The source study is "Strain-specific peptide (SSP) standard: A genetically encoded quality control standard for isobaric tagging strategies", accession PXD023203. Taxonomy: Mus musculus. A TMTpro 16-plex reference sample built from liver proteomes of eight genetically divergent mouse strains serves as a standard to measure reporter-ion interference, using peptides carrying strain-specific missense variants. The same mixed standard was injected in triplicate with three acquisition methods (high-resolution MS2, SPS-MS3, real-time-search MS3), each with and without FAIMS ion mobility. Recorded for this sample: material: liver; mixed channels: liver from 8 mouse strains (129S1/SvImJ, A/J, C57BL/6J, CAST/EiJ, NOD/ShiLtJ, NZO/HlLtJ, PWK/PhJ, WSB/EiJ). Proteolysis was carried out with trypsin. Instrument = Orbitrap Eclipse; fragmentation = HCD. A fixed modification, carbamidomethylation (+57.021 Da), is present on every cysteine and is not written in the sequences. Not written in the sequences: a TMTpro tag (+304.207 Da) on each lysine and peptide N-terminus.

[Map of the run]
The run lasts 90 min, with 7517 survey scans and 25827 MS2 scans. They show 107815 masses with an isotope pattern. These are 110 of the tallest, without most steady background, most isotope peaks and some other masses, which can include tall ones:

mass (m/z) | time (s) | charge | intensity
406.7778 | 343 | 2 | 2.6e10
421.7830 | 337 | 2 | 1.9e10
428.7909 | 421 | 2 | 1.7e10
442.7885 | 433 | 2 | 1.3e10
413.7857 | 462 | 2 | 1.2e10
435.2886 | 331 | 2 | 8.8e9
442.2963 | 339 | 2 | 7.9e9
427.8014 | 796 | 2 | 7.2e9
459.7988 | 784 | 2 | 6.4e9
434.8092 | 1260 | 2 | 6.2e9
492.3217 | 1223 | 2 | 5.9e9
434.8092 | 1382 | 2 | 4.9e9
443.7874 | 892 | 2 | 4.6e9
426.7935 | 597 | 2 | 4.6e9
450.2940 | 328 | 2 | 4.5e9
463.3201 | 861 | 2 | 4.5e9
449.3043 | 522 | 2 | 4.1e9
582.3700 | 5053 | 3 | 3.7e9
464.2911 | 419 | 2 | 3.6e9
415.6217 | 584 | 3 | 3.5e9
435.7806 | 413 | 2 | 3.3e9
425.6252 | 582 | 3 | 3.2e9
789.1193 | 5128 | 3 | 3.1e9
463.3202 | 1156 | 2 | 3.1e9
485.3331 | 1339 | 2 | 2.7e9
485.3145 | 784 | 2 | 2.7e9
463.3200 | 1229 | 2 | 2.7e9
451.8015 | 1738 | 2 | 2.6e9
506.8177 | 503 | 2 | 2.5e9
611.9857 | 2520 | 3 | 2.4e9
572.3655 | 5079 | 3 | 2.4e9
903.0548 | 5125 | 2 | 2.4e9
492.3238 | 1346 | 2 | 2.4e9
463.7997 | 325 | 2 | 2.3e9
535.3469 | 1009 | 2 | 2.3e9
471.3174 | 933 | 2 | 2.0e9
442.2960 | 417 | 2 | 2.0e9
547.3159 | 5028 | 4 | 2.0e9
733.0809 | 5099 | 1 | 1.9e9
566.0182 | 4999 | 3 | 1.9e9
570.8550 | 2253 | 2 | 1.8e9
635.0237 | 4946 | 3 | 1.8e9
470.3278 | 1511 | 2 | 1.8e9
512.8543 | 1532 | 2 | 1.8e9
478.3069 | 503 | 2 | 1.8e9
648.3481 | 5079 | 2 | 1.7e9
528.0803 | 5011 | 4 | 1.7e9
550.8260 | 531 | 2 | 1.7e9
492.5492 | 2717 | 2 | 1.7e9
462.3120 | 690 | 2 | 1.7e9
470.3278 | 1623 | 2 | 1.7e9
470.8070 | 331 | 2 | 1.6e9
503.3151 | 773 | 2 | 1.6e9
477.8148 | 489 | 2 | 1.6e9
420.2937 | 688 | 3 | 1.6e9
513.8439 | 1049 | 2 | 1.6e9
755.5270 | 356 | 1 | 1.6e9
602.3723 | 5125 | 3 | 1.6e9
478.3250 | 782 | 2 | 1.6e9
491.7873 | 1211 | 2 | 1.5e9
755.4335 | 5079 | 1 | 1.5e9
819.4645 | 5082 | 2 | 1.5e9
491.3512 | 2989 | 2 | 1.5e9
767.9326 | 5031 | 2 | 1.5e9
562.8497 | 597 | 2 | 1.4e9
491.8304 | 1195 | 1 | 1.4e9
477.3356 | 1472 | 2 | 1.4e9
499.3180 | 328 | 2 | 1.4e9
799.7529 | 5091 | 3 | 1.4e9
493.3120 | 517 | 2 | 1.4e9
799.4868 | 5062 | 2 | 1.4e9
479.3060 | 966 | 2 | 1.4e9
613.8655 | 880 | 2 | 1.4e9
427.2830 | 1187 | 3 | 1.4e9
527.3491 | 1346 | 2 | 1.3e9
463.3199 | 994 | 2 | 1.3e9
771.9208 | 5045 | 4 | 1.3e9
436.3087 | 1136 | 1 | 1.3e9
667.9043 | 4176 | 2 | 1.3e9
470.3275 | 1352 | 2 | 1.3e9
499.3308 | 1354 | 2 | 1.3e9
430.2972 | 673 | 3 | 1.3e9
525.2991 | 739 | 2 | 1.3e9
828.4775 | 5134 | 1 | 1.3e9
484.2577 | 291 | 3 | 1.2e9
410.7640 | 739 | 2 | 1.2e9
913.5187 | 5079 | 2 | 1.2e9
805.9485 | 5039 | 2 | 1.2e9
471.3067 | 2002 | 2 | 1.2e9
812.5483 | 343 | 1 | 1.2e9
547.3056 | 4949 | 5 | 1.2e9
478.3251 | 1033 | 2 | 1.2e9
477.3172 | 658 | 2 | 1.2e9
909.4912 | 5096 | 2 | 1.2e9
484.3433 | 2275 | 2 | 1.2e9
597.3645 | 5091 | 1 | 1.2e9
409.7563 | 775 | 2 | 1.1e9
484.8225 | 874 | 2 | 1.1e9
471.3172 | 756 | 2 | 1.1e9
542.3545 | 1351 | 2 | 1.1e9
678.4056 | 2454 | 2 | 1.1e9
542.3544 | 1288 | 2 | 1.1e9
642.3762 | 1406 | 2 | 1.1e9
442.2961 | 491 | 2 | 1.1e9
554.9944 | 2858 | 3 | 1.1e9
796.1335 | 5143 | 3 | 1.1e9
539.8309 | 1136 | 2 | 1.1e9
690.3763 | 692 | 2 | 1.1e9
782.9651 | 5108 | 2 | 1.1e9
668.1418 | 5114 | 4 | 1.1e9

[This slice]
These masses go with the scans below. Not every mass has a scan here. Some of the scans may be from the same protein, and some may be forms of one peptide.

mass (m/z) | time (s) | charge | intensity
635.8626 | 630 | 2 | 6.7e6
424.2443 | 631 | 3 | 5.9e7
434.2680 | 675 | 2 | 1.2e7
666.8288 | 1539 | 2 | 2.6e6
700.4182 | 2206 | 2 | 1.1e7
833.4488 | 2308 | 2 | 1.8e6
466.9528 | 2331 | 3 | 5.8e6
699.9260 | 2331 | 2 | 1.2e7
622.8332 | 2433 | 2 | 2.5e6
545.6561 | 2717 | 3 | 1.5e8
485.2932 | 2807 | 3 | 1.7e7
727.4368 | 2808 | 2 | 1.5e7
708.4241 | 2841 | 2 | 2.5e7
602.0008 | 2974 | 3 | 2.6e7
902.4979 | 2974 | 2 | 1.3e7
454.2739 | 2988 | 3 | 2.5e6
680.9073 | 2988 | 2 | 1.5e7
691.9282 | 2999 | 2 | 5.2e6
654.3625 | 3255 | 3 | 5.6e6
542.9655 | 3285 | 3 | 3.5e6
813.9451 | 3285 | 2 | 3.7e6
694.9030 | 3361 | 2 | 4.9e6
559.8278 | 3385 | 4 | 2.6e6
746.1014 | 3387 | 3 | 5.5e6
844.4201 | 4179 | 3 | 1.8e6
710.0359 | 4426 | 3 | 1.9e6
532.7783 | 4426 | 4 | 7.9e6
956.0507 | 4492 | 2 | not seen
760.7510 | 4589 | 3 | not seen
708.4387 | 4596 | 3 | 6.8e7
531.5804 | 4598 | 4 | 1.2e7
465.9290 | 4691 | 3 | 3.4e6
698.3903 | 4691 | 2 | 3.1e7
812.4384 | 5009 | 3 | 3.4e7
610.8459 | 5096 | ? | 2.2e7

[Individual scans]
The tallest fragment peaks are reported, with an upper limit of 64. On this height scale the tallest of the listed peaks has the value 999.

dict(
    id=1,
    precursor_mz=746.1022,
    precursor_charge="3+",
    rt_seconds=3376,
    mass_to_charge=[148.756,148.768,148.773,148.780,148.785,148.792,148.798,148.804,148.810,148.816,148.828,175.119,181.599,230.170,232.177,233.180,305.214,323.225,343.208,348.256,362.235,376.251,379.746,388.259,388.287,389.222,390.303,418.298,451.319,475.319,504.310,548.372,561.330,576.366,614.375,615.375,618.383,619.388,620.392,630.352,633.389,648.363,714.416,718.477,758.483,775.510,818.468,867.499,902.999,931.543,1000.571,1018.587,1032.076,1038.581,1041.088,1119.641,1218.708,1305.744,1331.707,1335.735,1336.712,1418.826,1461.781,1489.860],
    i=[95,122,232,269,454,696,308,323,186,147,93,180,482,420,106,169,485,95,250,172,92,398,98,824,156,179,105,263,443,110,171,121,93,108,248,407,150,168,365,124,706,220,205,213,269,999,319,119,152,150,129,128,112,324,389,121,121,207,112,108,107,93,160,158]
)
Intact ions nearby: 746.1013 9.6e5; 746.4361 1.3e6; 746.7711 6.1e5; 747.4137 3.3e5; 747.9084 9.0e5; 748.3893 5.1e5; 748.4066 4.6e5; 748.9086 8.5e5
Rank 1: AQGSVALSVTQDPARK
Confidence: 0.99
Peak identities: 451.319: y1, 775.510: y4, 388.259: y4 2+, 1119.641: y7, 1305.744: y9, 1418.826: y10, 1489.860: y11, 376.251: b1, 504.310: b2, 561.330: b3, 648.363: b4, 818.468: b6, 1018.587: b8, 1218.708: b10, 1461.781: b12, 758.483: y4-NH3, 379.746: y4-NH3 2+, 630.352: b4-H2O, 1000.571: b8-H2O, 348.256: a1, 305.214: cleaved tag

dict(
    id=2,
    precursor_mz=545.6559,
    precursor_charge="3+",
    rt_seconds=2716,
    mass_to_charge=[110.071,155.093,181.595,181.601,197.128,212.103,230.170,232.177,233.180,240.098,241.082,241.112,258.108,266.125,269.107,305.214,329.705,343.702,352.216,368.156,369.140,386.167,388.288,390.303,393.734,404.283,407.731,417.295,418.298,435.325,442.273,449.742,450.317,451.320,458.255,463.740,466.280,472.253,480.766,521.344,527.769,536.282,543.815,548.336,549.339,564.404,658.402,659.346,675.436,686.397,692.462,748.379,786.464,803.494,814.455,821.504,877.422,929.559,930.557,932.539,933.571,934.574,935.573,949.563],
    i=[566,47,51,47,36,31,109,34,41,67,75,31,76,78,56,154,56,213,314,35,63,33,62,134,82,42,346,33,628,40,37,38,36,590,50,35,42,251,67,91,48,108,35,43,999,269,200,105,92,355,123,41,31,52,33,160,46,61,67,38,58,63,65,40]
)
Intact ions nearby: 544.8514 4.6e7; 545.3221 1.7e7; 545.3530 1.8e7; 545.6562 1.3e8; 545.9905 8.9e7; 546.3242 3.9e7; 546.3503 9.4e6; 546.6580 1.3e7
Rank 1: LMHQEQLK
Confidence: 0.99
Peak identities: 451.320: y1, 564.404: y2, 692.462: y3, 821.504: y4, 949.563: y5, 543.815: y6 2+, 418.298: b1, 549.339: b2, 686.397: b3, 343.702: b3 2+, 814.455: b4, 407.731: b4 2+, 472.253: b5 2+, 536.282: b6 2+, 675.436: y3-NH3, 803.494: y4-H2O, 932.539: y5-NH3, 466.280: y5-H2O 2+, 463.740: b5-NH3 2+, 527.769: b6-NH3 2+, 390.303: a1, 521.344: a2, 658.402: a3, 786.464: a4, 240.098: internal QE-H2O, 241.112: internal MH-CO, 258.108: internal QE, 266.125: internal HQ, 269.107: internal MH, 368.156: internal QEQ-H2O, 386.167: internal QEQ, 110.071: immonium H, 305.214: cleaved tag

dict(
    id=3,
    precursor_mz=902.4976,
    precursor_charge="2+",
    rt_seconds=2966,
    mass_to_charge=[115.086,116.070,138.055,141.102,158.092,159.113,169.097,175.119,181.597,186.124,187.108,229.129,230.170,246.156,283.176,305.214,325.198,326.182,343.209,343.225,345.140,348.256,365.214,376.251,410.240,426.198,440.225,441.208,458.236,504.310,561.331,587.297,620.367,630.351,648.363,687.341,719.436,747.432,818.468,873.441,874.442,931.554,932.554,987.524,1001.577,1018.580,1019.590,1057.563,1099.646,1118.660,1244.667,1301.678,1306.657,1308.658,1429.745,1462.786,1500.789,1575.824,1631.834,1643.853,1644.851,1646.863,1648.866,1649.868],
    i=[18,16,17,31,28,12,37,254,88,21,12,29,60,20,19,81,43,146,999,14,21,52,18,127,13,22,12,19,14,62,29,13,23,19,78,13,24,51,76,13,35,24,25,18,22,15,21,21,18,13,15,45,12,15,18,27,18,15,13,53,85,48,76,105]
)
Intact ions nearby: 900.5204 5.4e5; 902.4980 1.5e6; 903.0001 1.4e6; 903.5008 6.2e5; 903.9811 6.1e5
Compared with scan 1, the neutral mass is about 432.30 Da lighter. Recurring here: scan 1's b1, b2, b3, b4, b6 and b8. Shifted by that mass: that scan's y4 to 343.209 (y3 here), y7 to 687.341 (y6 here), y9 to 873.441 (y8 here), y11 to 1057.563 (y10 here).
Rank 1: AQGSVALSVTQDPAR
Confidence: 0.99
Peak identities: 175.119: y1, 246.156: y2, 343.209: y3, 458.236: y4, 687.341: y6, 873.441: y8, 1057.563: y10, 376.251: b1, 504.310: b2, 561.331: b3, 648.363: b4, 747.432: b5, 818.468: b6, 931.554: b7, 1018.580: b8, 158.092: y1-NH3, 229.129: y2-NH3, 325.198: y3-H2O, 326.182: y3-NH3, 440.225: y4-H2O, 441.208: y4-NH3, 630.351: b4-H2O, 1099.646: b9-H2O, 348.256: a1, 620.367: a4, 719.436: a5, 141.102: internal PA-CO, 159.113: internal SV-CO, 169.097: internal PA, 187.108: internal SV, 345.140: internal TQD, 305.214: cleaved tag, 932.554: b7 isotope

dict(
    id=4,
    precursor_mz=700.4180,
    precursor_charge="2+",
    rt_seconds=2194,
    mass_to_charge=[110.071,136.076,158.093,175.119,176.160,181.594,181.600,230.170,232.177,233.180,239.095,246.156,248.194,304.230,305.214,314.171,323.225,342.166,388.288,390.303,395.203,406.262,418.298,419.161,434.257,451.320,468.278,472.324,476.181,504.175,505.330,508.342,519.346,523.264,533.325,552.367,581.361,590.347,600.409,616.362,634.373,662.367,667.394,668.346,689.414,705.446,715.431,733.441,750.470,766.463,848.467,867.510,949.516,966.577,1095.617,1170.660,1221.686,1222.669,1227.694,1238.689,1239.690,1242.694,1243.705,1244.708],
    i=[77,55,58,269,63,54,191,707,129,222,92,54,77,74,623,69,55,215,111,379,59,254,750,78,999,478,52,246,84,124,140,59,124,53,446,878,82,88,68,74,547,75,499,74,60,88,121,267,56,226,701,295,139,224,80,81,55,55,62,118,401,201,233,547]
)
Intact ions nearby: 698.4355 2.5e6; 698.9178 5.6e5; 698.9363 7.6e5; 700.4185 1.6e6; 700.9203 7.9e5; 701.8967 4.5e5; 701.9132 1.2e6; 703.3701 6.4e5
Rank 1: EVTVDTK
Confidence: 0.99
Peak identities: 451.320: y1, 552.367: y2, 667.394: y3, 766.463: y4, 867.510: y5, 966.577: y6, 434.257: b1, 533.325: b2, 634.373: b3, 733.441: b4, 848.467: b5, 949.516: b6, 616.362: b3-H2O, 715.431: b4-H2O, 406.262: a1, 505.330: a2, 705.446: a4, 305.214: cleaved tag

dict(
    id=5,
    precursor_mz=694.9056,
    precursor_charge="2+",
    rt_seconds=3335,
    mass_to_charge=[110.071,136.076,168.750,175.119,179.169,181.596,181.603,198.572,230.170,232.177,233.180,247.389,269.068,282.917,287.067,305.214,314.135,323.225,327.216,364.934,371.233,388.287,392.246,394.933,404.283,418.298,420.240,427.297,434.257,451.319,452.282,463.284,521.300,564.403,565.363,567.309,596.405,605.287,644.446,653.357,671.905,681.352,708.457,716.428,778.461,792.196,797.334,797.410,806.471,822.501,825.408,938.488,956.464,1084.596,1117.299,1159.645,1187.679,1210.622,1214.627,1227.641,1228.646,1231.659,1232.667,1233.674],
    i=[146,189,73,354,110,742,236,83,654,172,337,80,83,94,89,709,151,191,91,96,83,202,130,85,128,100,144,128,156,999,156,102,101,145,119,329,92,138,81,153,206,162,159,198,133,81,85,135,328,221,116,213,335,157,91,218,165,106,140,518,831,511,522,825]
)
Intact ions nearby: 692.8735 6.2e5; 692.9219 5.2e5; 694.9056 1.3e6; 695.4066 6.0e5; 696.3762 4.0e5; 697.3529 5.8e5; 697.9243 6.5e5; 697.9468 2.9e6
Rank 1: S(+27.99)FNGSLK
Confidence: 0.90
Peak identities: 451.319: y1, 564.403: y2, 708.457: y4, 822.501: y5, 420.240: b1, 567.309: b2, 681.352: b3, 825.408: b5, 938.488: b6, 392.246: a1, 653.357: a3, 797.410: a5, 305.214: cleaved tag

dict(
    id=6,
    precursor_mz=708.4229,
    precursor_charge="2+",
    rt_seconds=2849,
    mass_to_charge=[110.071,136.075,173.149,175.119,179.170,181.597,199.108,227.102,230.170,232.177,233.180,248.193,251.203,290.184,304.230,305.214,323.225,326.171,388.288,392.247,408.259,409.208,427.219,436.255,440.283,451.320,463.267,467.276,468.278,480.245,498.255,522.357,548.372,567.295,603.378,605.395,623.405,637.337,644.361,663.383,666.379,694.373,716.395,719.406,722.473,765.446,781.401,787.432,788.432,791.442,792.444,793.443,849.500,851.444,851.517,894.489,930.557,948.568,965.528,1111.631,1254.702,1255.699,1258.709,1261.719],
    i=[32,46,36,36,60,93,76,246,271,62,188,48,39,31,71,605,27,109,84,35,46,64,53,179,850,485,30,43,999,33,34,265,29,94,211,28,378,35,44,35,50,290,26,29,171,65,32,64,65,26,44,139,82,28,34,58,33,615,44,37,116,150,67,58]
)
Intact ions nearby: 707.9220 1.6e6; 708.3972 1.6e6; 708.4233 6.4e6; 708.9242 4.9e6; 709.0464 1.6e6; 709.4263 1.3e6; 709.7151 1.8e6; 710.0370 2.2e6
Rank 1: YPEVTAK
Confidence: 0.99
Peak identities: 451.320: y1, 522.357: y2, 623.405: y3, 722.473: y4, 851.517: y5, 948.568: y6, 468.278: b1, 694.373: b3, 793.443: b4, 894.489: b5, 965.528: b6, 605.395: y3-H2O, 930.557: y6-H2O, 440.283: a1, 666.379: a3, 765.446: a4, 199.108: internal PE-CO, 227.102: internal PE, 326.171: internal PEV, 427.219: internal PEVT, 498.255: internal PEVTA, 136.075: immonium Y, 305.214: cleaved tag

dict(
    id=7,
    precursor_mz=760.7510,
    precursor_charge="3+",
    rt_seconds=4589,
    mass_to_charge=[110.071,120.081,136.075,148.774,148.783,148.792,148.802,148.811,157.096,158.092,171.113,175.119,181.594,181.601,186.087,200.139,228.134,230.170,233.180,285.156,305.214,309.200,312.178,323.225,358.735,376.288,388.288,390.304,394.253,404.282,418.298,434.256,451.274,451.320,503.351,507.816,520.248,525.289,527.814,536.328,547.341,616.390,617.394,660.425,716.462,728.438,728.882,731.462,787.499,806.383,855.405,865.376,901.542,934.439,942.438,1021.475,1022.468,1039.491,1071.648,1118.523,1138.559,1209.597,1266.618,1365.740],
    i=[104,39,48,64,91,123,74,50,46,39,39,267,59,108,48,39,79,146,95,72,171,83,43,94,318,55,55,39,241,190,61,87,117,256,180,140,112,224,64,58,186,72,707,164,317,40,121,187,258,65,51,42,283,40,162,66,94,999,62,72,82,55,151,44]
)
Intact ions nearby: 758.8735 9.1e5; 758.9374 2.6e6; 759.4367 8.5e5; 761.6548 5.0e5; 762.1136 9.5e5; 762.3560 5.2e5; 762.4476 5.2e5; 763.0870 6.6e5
Rank 1: VVNVANLGAVPSSQDNVHR
Confidence: 0.99
Peak identities: 175.119: y1, 312.178: y2, 525.289: y4, 855.405: y7, 942.438: y8, 1039.491: y9, 520.248: y9 2+, 1138.559: y10, 1209.597: y11, 1266.618: y12, 404.282: b1, 503.351: b2, 617.394: b3, 716.462: b4, 787.499: b5, 901.542: b6, 1071.648: b8, 158.092: y1-NH3, 1021.475: y9-H2O, 1022.468: y9-NH3, 376.288: a1, 171.113: internal VA, 186.087: internal AN, 200.139: internal NL-CO, 228.134: internal NL, 285.156: internal NVA, 110.071: immonium H, 305.214: cleaved tag

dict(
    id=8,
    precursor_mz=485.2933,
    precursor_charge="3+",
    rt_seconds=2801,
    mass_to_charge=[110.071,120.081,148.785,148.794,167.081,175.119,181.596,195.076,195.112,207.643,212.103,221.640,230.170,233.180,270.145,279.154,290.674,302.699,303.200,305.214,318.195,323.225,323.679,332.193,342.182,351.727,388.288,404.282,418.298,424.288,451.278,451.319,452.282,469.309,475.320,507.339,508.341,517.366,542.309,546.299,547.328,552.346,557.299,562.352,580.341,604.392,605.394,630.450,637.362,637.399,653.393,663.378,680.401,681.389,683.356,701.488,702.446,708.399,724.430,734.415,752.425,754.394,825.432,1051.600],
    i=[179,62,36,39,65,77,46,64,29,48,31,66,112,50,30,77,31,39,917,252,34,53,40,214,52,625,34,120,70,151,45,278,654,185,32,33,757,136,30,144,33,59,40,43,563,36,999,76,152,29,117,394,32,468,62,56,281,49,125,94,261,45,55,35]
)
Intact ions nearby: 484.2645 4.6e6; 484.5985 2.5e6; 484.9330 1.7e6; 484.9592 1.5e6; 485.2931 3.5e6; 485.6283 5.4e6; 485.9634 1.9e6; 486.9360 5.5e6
Rank 1: FQTAPPGK
Confidence: 0.99
Peak identities: 451.319: y1, 508.341: y2, 605.394: y3, 303.200: y3 2+, 702.446: y4, 351.727: y4 2+, 452.282: b1, 580.341: b2, 681.389: b3, 752.425: b4, 663.378: b3-H2O, 734.415: b4-H2O, 424.288: a1, 552.346: a2, 653.393: a3, 724.430: a4, 195.112: internal PP, 270.145: internal TAP, 120.081: immonium F, 305.214: cleaved tag

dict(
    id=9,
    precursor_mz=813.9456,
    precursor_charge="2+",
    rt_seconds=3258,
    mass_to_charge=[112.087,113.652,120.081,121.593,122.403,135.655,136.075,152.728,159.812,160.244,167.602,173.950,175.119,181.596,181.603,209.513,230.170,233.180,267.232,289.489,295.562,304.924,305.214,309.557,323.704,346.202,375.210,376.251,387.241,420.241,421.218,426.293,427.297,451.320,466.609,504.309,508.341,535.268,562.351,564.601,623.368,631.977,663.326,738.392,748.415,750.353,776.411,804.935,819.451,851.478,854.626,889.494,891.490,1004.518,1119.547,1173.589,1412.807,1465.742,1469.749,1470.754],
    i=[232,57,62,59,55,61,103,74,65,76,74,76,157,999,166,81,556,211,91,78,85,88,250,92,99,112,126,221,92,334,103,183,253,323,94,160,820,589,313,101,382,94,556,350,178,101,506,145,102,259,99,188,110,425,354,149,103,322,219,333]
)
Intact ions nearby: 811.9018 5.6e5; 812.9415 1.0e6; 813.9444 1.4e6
Rank 1: DDQLLDDGK
Confidence: 0.99
Peak identities: 451.320: y1, 508.341: y2, 623.368: y3, 738.392: y4, 851.478: y5, 420.241: b1, 535.268: b2, 663.326: b3, 776.411: b4, 889.494: b5, 1004.518: b6, 1119.547: b7, 748.415: a4, 804.935: precursor-H2O 2+, 305.214: cleaved tag

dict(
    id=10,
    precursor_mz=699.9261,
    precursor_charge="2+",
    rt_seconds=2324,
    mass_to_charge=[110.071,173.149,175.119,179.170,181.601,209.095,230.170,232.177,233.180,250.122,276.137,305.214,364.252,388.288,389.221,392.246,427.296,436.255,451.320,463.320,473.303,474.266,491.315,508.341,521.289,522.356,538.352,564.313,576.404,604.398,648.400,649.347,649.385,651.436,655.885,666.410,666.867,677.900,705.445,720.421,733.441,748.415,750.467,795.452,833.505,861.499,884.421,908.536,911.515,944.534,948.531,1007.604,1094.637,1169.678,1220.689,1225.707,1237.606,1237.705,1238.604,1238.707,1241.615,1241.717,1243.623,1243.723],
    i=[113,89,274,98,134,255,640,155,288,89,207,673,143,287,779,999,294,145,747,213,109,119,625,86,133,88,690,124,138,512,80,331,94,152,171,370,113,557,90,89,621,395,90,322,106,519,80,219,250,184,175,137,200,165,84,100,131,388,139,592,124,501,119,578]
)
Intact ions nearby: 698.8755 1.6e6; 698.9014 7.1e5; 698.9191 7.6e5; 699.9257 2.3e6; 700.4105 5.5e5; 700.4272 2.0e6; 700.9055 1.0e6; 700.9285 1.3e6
Rank 1: SVLEQSK
Confidence: 0.85
Peak identities: 451.320: y1, 538.352: y2, 666.410: y3, 795.452: y4, 908.536: y5, 1007.604: y6, 392.246: b1, 491.315: b2, 604.398: b3, 733.441: b4, 861.499: b5, 948.531: b6, 648.400: y3-H2O, 649.385: y3-NH3, 389.221: y4-H2O 2+, 473.303: b2-H2O, 364.252: a1, 463.320: a2, 576.404: a3, 705.445: a4, 833.505: a5, 305.214: cleaved tag

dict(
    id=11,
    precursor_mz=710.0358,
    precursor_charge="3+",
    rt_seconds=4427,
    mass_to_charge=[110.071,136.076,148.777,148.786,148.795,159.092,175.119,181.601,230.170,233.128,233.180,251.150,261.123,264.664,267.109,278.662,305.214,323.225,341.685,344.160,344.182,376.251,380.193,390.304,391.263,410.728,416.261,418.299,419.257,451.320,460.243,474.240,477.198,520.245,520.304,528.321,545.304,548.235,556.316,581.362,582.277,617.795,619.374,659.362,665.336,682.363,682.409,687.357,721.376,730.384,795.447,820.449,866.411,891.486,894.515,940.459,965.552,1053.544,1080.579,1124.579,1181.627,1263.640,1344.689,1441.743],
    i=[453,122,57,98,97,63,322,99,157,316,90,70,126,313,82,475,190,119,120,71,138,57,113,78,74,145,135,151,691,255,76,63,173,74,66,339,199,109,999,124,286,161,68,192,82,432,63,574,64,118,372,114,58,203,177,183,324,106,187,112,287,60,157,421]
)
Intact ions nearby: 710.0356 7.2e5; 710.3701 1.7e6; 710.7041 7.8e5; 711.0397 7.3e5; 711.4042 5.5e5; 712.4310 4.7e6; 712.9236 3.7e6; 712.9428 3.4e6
Rank 1: NHMPYTDAVLHEIQR
Confidence: 0.99
Peak identities: 175.119: y1, 416.261: y3, 545.304: y4, 682.363: y5, 341.685: y5 2+, 795.447: y6, 894.515: y7, 965.552: y8, 1080.579: y9, 1181.627: y10, 1344.689: y11, 1441.743: y12, 721.376: y12 2+, 419.257: b1, 556.316: b2, 278.662: b2 2+, 687.357: b3, 344.182: b3 2+, 474.240: b5 2+, 582.277: b7 2+, 617.795: b8 2+, 665.336: y5-NH3, 391.263: a1, 528.321: a2, 659.362: a3, 233.128: internal PY-CO, 251.150: internal LH, 261.123: internal PY, 267.109: internal HE, 380.193: internal LHE, 477.198: internal PYTD, 548.235: internal PYTDA, 110.071: immonium H, 136.076: immonium Y, 305.214: cleaved tag

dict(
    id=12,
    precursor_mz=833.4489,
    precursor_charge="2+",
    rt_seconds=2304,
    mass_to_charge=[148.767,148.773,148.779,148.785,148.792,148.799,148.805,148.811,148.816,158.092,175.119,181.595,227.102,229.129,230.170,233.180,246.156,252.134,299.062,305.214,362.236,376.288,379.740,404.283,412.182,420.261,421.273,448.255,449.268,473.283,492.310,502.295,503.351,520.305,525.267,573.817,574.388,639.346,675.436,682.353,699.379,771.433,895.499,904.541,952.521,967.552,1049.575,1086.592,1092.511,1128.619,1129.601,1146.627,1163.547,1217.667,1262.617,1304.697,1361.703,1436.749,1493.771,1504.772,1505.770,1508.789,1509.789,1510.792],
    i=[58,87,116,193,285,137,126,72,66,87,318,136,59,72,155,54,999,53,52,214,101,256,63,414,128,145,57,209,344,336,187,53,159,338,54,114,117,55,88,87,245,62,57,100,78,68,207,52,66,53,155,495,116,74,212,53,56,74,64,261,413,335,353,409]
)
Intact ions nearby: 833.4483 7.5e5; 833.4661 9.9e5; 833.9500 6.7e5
Rank 1: VVATTQMQAADAR
Confidence: 0.99
Peak identities: 175.119: y1, 246.156: y2, 1092.511: y10, 1163.547: y11, 1262.617: y12, 404.283: b1, 503.351: b2, 574.388: b3, 675.436: b4, 904.541: b6, 158.092: y1-NH3, 229.129: y2-NH3, 376.288: a1, 305.214: cleaved tag
Looks chimeric with: GSAPPGPVPEGQIR (2+), giving 449.268: b2, 473.283: y4, 520.305: b3, 699.379: y6, 771.433: b6, 895.499: y8, 952.521: y9, 967.552: b8, 1049.575: y10, 1146.627: y11, 1217.667: y12, 1304.697: y13

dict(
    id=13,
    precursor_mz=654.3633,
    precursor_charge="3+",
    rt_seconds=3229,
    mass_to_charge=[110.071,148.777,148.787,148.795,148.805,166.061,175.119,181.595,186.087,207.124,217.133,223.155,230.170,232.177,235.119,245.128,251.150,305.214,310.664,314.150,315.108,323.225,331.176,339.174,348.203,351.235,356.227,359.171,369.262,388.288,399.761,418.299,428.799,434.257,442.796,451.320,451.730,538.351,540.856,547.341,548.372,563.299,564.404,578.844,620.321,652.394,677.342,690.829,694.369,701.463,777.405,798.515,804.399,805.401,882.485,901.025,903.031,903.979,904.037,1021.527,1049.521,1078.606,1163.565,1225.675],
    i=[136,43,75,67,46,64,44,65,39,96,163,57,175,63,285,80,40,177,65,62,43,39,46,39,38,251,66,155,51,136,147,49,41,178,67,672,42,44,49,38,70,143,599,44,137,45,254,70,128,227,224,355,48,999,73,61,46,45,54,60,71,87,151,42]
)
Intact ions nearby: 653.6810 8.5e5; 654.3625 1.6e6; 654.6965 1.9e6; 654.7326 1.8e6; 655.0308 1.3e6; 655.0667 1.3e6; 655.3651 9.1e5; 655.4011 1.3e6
Rank 1: EEGGQPFNPHLK
Confidence: 0.99
Peak identities: 451.320: y1, 564.404: y2, 701.463: y3, 351.235: y3 2+, 798.515: y4, 399.761: y4 2+, 578.844: y7 2+, 434.257: b1, 563.299: b2, 620.321: b3, 677.342: b4, 805.401: b5, 1049.521: b7, 1163.565: b8, 690.829: b10-NH3 2+, 777.405: a5, 1021.527: a7, 186.087: internal GQ, 207.124: internal PH-CO, 217.133: internal PF-CO, 223.155: internal HL-CO, 235.119: internal PH, 245.128: internal PF, 251.150: internal HL, 348.203: internal PHL, 359.171: internal PFN, 110.071: immonium H, 305.214: cleaved tag

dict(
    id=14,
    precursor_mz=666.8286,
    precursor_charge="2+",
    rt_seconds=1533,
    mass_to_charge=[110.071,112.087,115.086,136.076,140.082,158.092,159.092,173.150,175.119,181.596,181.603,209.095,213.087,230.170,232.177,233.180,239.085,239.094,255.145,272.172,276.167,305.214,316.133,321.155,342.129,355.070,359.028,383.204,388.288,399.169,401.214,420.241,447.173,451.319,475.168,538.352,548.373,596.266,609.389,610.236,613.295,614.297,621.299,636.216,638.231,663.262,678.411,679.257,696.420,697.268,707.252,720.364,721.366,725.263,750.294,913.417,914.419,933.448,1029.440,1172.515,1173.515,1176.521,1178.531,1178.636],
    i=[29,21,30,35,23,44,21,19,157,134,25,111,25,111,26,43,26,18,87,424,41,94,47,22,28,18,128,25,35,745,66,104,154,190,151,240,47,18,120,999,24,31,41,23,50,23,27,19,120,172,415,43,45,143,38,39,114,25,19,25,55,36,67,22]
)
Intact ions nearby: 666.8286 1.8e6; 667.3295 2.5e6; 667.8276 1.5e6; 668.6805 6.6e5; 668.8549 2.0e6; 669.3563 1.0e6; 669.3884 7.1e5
Rank 1: DWNPDEPR
Confidence: 0.95
Peak identities: 175.119: y1, 272.172: y2, 401.214: y3, 613.295: y5, 913.417: y7, 420.241: b1, 720.364: b3, 158.092: y1-NH3, 255.145: y2-NH3, 383.204: y3-H2O, 596.266: y5-NH3, 112.087: immonium R-NH3, 159.092: immonium W, 305.214: cleaved tag

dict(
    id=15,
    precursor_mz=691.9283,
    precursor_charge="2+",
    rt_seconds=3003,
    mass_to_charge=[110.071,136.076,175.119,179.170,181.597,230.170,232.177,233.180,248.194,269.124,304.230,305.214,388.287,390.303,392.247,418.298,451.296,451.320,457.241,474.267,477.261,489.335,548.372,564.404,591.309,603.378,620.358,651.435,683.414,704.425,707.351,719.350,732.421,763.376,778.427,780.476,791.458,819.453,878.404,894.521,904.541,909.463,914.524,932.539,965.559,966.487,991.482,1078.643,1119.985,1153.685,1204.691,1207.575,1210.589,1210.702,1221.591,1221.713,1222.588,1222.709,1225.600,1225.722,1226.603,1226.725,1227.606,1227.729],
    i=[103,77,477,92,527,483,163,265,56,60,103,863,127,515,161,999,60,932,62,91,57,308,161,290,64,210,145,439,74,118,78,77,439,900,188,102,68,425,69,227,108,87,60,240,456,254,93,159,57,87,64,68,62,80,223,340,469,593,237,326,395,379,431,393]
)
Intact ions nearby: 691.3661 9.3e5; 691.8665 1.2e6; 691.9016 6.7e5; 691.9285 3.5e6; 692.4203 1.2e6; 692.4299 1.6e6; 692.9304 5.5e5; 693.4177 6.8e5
Rank 1: IANESLK
Confidence: 0.99
Peak identities: 451.320: y1, 564.404: y2, 651.435: y3, 780.476: y4, 894.521: y5, 965.559: y6, 418.298: b1, 489.335: b2, 603.378: b3, 732.421: b4, 819.453: b5, 932.539: b6, 914.524: b6-H2O, 390.303: a1, 704.425: a4, 791.458: a5, 904.541: a6, 683.414: precursor-NH3 2+, 305.214: cleaved tag

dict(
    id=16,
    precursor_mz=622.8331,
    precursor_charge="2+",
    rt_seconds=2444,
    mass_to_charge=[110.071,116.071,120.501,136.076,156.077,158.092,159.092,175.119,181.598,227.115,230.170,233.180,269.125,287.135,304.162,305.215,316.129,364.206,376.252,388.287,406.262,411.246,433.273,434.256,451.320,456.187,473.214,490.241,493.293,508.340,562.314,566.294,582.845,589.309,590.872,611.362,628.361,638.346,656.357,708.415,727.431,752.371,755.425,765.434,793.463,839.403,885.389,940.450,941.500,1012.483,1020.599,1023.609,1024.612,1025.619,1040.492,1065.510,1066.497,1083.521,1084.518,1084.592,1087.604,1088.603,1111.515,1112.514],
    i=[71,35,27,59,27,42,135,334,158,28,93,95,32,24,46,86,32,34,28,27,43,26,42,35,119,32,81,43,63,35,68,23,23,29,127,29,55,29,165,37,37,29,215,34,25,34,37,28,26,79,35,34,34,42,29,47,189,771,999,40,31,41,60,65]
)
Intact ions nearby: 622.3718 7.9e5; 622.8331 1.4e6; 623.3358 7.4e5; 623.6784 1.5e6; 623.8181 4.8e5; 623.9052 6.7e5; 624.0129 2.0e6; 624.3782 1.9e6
Rank 1: TSYVWER
Confidence: 0.99
Peak identities: 175.119: y1, 304.162: y2, 490.241: y3, 589.309: y4, 752.371: y5, 839.403: y6, 406.262: b1, 493.293: b2, 656.357: b3, 755.425: b4, 941.500: b5, 158.092: y1-NH3, 287.135: y2-NH3, 473.214: y3-NH3, 638.346: b3-H2O, 628.361: a3, 727.431: a4, 136.076: immonium Y, 159.092: immonium W, 305.215: cleaved tag

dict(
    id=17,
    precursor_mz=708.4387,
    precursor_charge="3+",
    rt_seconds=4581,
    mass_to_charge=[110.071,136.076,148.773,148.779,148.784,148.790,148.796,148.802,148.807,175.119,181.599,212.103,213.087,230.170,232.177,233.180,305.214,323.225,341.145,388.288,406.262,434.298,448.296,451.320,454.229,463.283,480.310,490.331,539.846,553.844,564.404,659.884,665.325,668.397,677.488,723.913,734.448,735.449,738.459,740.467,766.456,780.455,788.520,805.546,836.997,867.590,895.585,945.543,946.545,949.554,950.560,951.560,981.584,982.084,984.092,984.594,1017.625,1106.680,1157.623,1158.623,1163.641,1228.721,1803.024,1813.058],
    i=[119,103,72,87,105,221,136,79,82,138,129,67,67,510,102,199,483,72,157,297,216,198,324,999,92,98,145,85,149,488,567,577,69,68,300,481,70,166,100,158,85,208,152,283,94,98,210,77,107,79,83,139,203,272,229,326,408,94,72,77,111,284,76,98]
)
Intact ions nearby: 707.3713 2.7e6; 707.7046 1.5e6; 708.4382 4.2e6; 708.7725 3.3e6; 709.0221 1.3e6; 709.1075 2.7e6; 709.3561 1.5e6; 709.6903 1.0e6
Rank 1: TGKPNPDQLLK
Confidence: 0.99
Peak identities: 451.320: y1, 564.404: y2, 677.488: y3, 805.546: y4, 1017.625: y6, 1228.721: y8, 406.262: b1, 463.283: b2, 895.585: b3, 448.296: b3 2+, 1106.680: b5, 553.844: b5 2+, 659.884: b7 2+, 723.913: b8 2+, 780.455: b9 2+, 836.997: b10 2+, 788.520: y4-NH3, 867.590: a3, 212.103: internal PN, 213.087: internal PD, 341.145: internal PDQ, 454.229: internal PDQL, 490.331: internal GK, 665.325: internal PNPDQL, 305.214: cleaved tag

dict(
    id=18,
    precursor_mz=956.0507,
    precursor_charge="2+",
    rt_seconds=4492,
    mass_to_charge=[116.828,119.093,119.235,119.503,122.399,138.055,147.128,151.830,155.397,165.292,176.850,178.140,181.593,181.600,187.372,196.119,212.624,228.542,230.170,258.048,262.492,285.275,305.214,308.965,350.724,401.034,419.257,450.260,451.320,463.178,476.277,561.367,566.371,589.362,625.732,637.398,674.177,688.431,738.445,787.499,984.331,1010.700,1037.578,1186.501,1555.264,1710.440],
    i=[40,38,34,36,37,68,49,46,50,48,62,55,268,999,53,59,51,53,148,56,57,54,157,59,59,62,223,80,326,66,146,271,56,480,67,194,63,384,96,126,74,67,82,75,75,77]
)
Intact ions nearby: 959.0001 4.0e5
Rank 1: NGLVVSNGQTWK
Confidence: 0.99
Peak identities: 451.320: y1, 637.398: y2, 738.445: y3, 1037.578: y6, 419.257: b1, 476.277: b2, 589.362: b3, 688.431: b4, 787.499: b5, 561.367: a3, 305.214: cleaved tag

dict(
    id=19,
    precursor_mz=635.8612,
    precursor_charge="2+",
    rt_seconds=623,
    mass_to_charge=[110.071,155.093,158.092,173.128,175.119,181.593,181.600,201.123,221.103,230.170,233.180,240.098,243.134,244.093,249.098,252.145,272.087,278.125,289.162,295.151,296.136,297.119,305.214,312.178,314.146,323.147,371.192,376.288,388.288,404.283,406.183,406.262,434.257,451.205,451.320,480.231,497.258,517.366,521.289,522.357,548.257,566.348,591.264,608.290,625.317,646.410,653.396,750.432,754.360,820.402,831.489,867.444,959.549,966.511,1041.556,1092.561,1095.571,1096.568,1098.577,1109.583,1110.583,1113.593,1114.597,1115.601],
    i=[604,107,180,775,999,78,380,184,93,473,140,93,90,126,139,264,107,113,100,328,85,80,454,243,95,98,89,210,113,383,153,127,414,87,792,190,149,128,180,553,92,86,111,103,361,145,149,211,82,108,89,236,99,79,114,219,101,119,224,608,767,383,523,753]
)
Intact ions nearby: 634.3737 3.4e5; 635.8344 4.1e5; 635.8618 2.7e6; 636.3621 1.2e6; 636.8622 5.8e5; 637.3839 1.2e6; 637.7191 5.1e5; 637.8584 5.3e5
Rank 1: VLEQGQHR
Confidence: 0.99
Peak identities: 175.119: y1, 312.178: y2, 497.258: y4, 625.317: y5, 754.360: y6, 867.444: y7, 404.283: b1, 517.366: b2, 646.410: b3, 831.489: b5, 959.549: b6, 158.092: y1-NH3, 295.151: y2-NH3, 480.231: y4-NH3, 608.290: y5-NH3, 376.288: a1, 314.146: internal QGQ, 323.147: internal GQH, 371.192: internal LEQ, 451.205: internal QGQH, 110.071: immonium H, 305.214: cleaved tag

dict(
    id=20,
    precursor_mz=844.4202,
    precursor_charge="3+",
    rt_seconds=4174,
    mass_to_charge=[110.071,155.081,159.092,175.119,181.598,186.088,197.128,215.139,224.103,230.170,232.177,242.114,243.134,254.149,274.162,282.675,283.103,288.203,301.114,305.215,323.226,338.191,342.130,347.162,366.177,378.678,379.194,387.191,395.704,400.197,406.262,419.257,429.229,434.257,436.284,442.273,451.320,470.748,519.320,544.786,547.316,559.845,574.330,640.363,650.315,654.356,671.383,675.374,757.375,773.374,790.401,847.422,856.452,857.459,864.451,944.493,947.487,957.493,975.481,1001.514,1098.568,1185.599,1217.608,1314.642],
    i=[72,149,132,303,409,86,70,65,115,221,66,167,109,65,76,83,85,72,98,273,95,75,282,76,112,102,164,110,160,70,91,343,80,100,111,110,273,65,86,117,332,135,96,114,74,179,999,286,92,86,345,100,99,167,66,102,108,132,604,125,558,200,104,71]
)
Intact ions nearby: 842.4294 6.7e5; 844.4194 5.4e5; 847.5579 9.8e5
Rank 1: NQQDGQLEESPGSWPGAGTIR
Confidence: 0.99
Peak identities: 175.119: y1, 288.203: y2, 574.330: y6, 671.383: y7, 857.459: y8, 944.493: y9, 1001.514: y10, 1098.568: y11, 1185.599: y12, 1314.642: y13, 419.257: b1, 547.316: b2, 675.374: b3, 790.401: b4, 847.422: b5, 975.481: b6, 1217.608: b8, 654.356: y7-NH3, 773.374: b4-NH3, 519.320: a2, 947.487: a6, 155.081: internal PG, 186.088: internal GQ, 197.128: internal TI-H2O, 215.139: internal TI, 224.103: internal SPG-H2O, 242.114: internal SPG, 243.134: internal LE, 301.114: internal QDG, 159.092: immonium W, 305.215: cleaved tag

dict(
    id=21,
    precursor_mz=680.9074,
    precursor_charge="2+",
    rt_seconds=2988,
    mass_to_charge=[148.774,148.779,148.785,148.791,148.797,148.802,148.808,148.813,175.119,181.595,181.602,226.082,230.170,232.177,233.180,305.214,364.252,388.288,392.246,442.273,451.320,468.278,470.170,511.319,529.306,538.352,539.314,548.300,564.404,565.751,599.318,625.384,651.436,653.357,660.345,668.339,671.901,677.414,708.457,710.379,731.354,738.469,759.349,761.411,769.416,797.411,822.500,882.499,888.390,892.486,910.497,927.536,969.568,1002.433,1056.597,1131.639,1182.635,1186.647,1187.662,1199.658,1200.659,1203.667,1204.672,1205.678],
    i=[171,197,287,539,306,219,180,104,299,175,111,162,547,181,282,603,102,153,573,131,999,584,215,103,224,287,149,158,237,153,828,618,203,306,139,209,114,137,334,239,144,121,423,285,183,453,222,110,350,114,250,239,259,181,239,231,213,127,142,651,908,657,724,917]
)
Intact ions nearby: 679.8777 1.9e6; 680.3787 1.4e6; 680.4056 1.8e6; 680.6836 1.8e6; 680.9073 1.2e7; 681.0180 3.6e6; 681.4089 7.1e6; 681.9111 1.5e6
Relative to scan 5, this peptide measures about 28.00 Da lighter. Recurring here: scan 5's y1, y2, y4 and y5. Shifted by that mass: scan 5's b1 to 392.246, b2 to 539.314, b3 to 653.357, b5 to 797.411, b6 to 910.497.
Rank 1: SFNGSLK
Confidence: 0.99
Peak identities: 451.320: y1, 564.404: y2, 651.436: y3, 708.457: y4, 822.500: y5, 969.568: y6, 392.246: b1, 539.314: b2, 653.357: b3, 710.379: b4, 797.411: b5, 910.497: b6, 892.486: b6-H2O, 364.252: a1, 511.319: a2, 769.416: a5, 882.499: a6, 671.901: precursor-H2O 2+, 305.214: cleaved tag

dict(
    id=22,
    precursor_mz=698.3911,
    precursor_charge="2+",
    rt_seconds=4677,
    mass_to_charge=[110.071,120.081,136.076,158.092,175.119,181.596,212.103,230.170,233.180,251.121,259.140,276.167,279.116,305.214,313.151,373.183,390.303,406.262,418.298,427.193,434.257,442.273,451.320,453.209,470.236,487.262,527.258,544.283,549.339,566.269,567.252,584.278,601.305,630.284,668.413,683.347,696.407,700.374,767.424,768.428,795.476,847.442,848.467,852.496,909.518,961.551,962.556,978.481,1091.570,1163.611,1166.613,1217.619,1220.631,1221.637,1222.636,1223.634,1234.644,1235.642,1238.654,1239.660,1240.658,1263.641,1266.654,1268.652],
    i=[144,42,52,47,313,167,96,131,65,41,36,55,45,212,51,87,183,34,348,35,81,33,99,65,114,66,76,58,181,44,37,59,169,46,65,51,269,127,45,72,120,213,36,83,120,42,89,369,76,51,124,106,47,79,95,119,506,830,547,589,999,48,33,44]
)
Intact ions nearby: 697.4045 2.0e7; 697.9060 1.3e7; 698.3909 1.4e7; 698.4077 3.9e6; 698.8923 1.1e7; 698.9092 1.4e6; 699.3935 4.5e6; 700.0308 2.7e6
Rank 1: IMFVGGPNTR
Confidence: 0.99
Peak identities: 175.119: y1, 276.167: y2, 487.262: y4, 544.283: y5, 601.305: y6, 700.374: y7, 847.442: y8, 978.481: y9, 418.298: b1, 549.339: b2, 696.407: b3, 795.476: b4, 852.496: b5, 909.518: b6, 158.092: y1-NH3, 259.140: y2-NH3, 373.183: y3-NH3, 470.236: y4-NH3, 527.258: y5-NH3, 584.278: y6-NH3, 683.347: y7-NH3, 390.303: a1, 668.413: a3, 212.103: internal GGP, 313.151: internal PNT, 120.081: immonium F, 305.214: cleaved tag

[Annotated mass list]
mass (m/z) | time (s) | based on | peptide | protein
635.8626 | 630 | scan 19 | VLEQGQHR | Haao
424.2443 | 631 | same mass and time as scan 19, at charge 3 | VLEQGQHR | Haao
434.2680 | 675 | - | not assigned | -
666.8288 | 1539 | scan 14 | DWNPDEPR | Cyp2j5 (or a close relative)
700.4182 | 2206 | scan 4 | EVTVDTK | Cyp2j5
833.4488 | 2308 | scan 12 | VVATTQMQAADAR | Anpep
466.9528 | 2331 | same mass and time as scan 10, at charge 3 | SVLEQSK | -
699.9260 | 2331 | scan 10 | SVLEQSK | -
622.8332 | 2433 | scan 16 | TSYVWER | Haao
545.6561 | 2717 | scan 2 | LMHQEQLK | Haao
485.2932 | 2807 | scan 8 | FQTAPPGK | Slc25a20
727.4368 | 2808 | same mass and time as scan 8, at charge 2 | FQTAPPGK | Slc25a20
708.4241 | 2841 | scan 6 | YPEVTAK | Cyp2c70
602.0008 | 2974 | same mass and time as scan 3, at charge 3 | AQGSVALSVTQDPAR | Haao
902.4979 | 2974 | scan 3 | AQGSVALSVTQDPAR | Haao
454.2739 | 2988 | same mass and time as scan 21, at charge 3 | SFNGSLK | Nqo2
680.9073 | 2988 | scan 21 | SFNGSLK | Nqo2
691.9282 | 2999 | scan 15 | IANESLK | Irgm1
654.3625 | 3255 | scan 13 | EEGGQPFNPHLK | Cyp2j5
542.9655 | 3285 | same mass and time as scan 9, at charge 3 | DDQLLDDGK | Elob
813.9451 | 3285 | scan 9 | DDQLLDDGK | Elob
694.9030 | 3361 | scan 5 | S(+27.99)FNGSLK | Nqo2
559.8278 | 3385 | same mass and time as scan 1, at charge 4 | AQGSVALSVTQDPARK | Haao
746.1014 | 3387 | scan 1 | AQGSVALSVTQDPARK | Haao
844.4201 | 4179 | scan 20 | NQQDGQLEESPGSWPGAGTIR | Gmppa
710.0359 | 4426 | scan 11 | NHMPYTDAVLHEIQR | Cyp2c70
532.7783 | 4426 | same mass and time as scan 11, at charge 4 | NHMPYTDAVLHEIQR | Cyp2c70
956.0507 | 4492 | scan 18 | NGLVVSNGQTWK | Cyp2j5
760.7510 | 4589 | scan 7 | VVNVANLGAVPSSQDNVHR | Ap3b1
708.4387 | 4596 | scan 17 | TGKPNPDQLLK | Haao
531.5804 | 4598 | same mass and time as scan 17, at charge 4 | TGKPNPDQLLK | Haao
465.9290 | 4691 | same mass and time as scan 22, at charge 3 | IMFVGGPNTR | Haao
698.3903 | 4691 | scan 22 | IMFVGGPNTR | Haao
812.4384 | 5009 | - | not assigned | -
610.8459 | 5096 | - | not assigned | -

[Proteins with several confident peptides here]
- Scans 1, 2, 3, 16, 17, 19 and 22: 7 peptides of 3-hydroxyanthranilate 3,4-dioxygenase (Haao, Q78JT3). These scans cover residues 26-43, 66-73, 156-166 and 260-282 of its 286 residues.
- Scans 4, 13, 14 and 18: 4 peptides of Cytochrome P450 2J5 (Cyp2j5, O54749). These scans cover residues 124-135, 172-183, 268-275 and 382-388 of its 501 residues. 1 of the peptides could also come from a close relative.
- Scans 6 and 11: 2 peptides of Cytochrome P450 2C70 (Cyp2c70, Q91W64). These scans cover residues 315-321 and 342-356 of its 489 residues.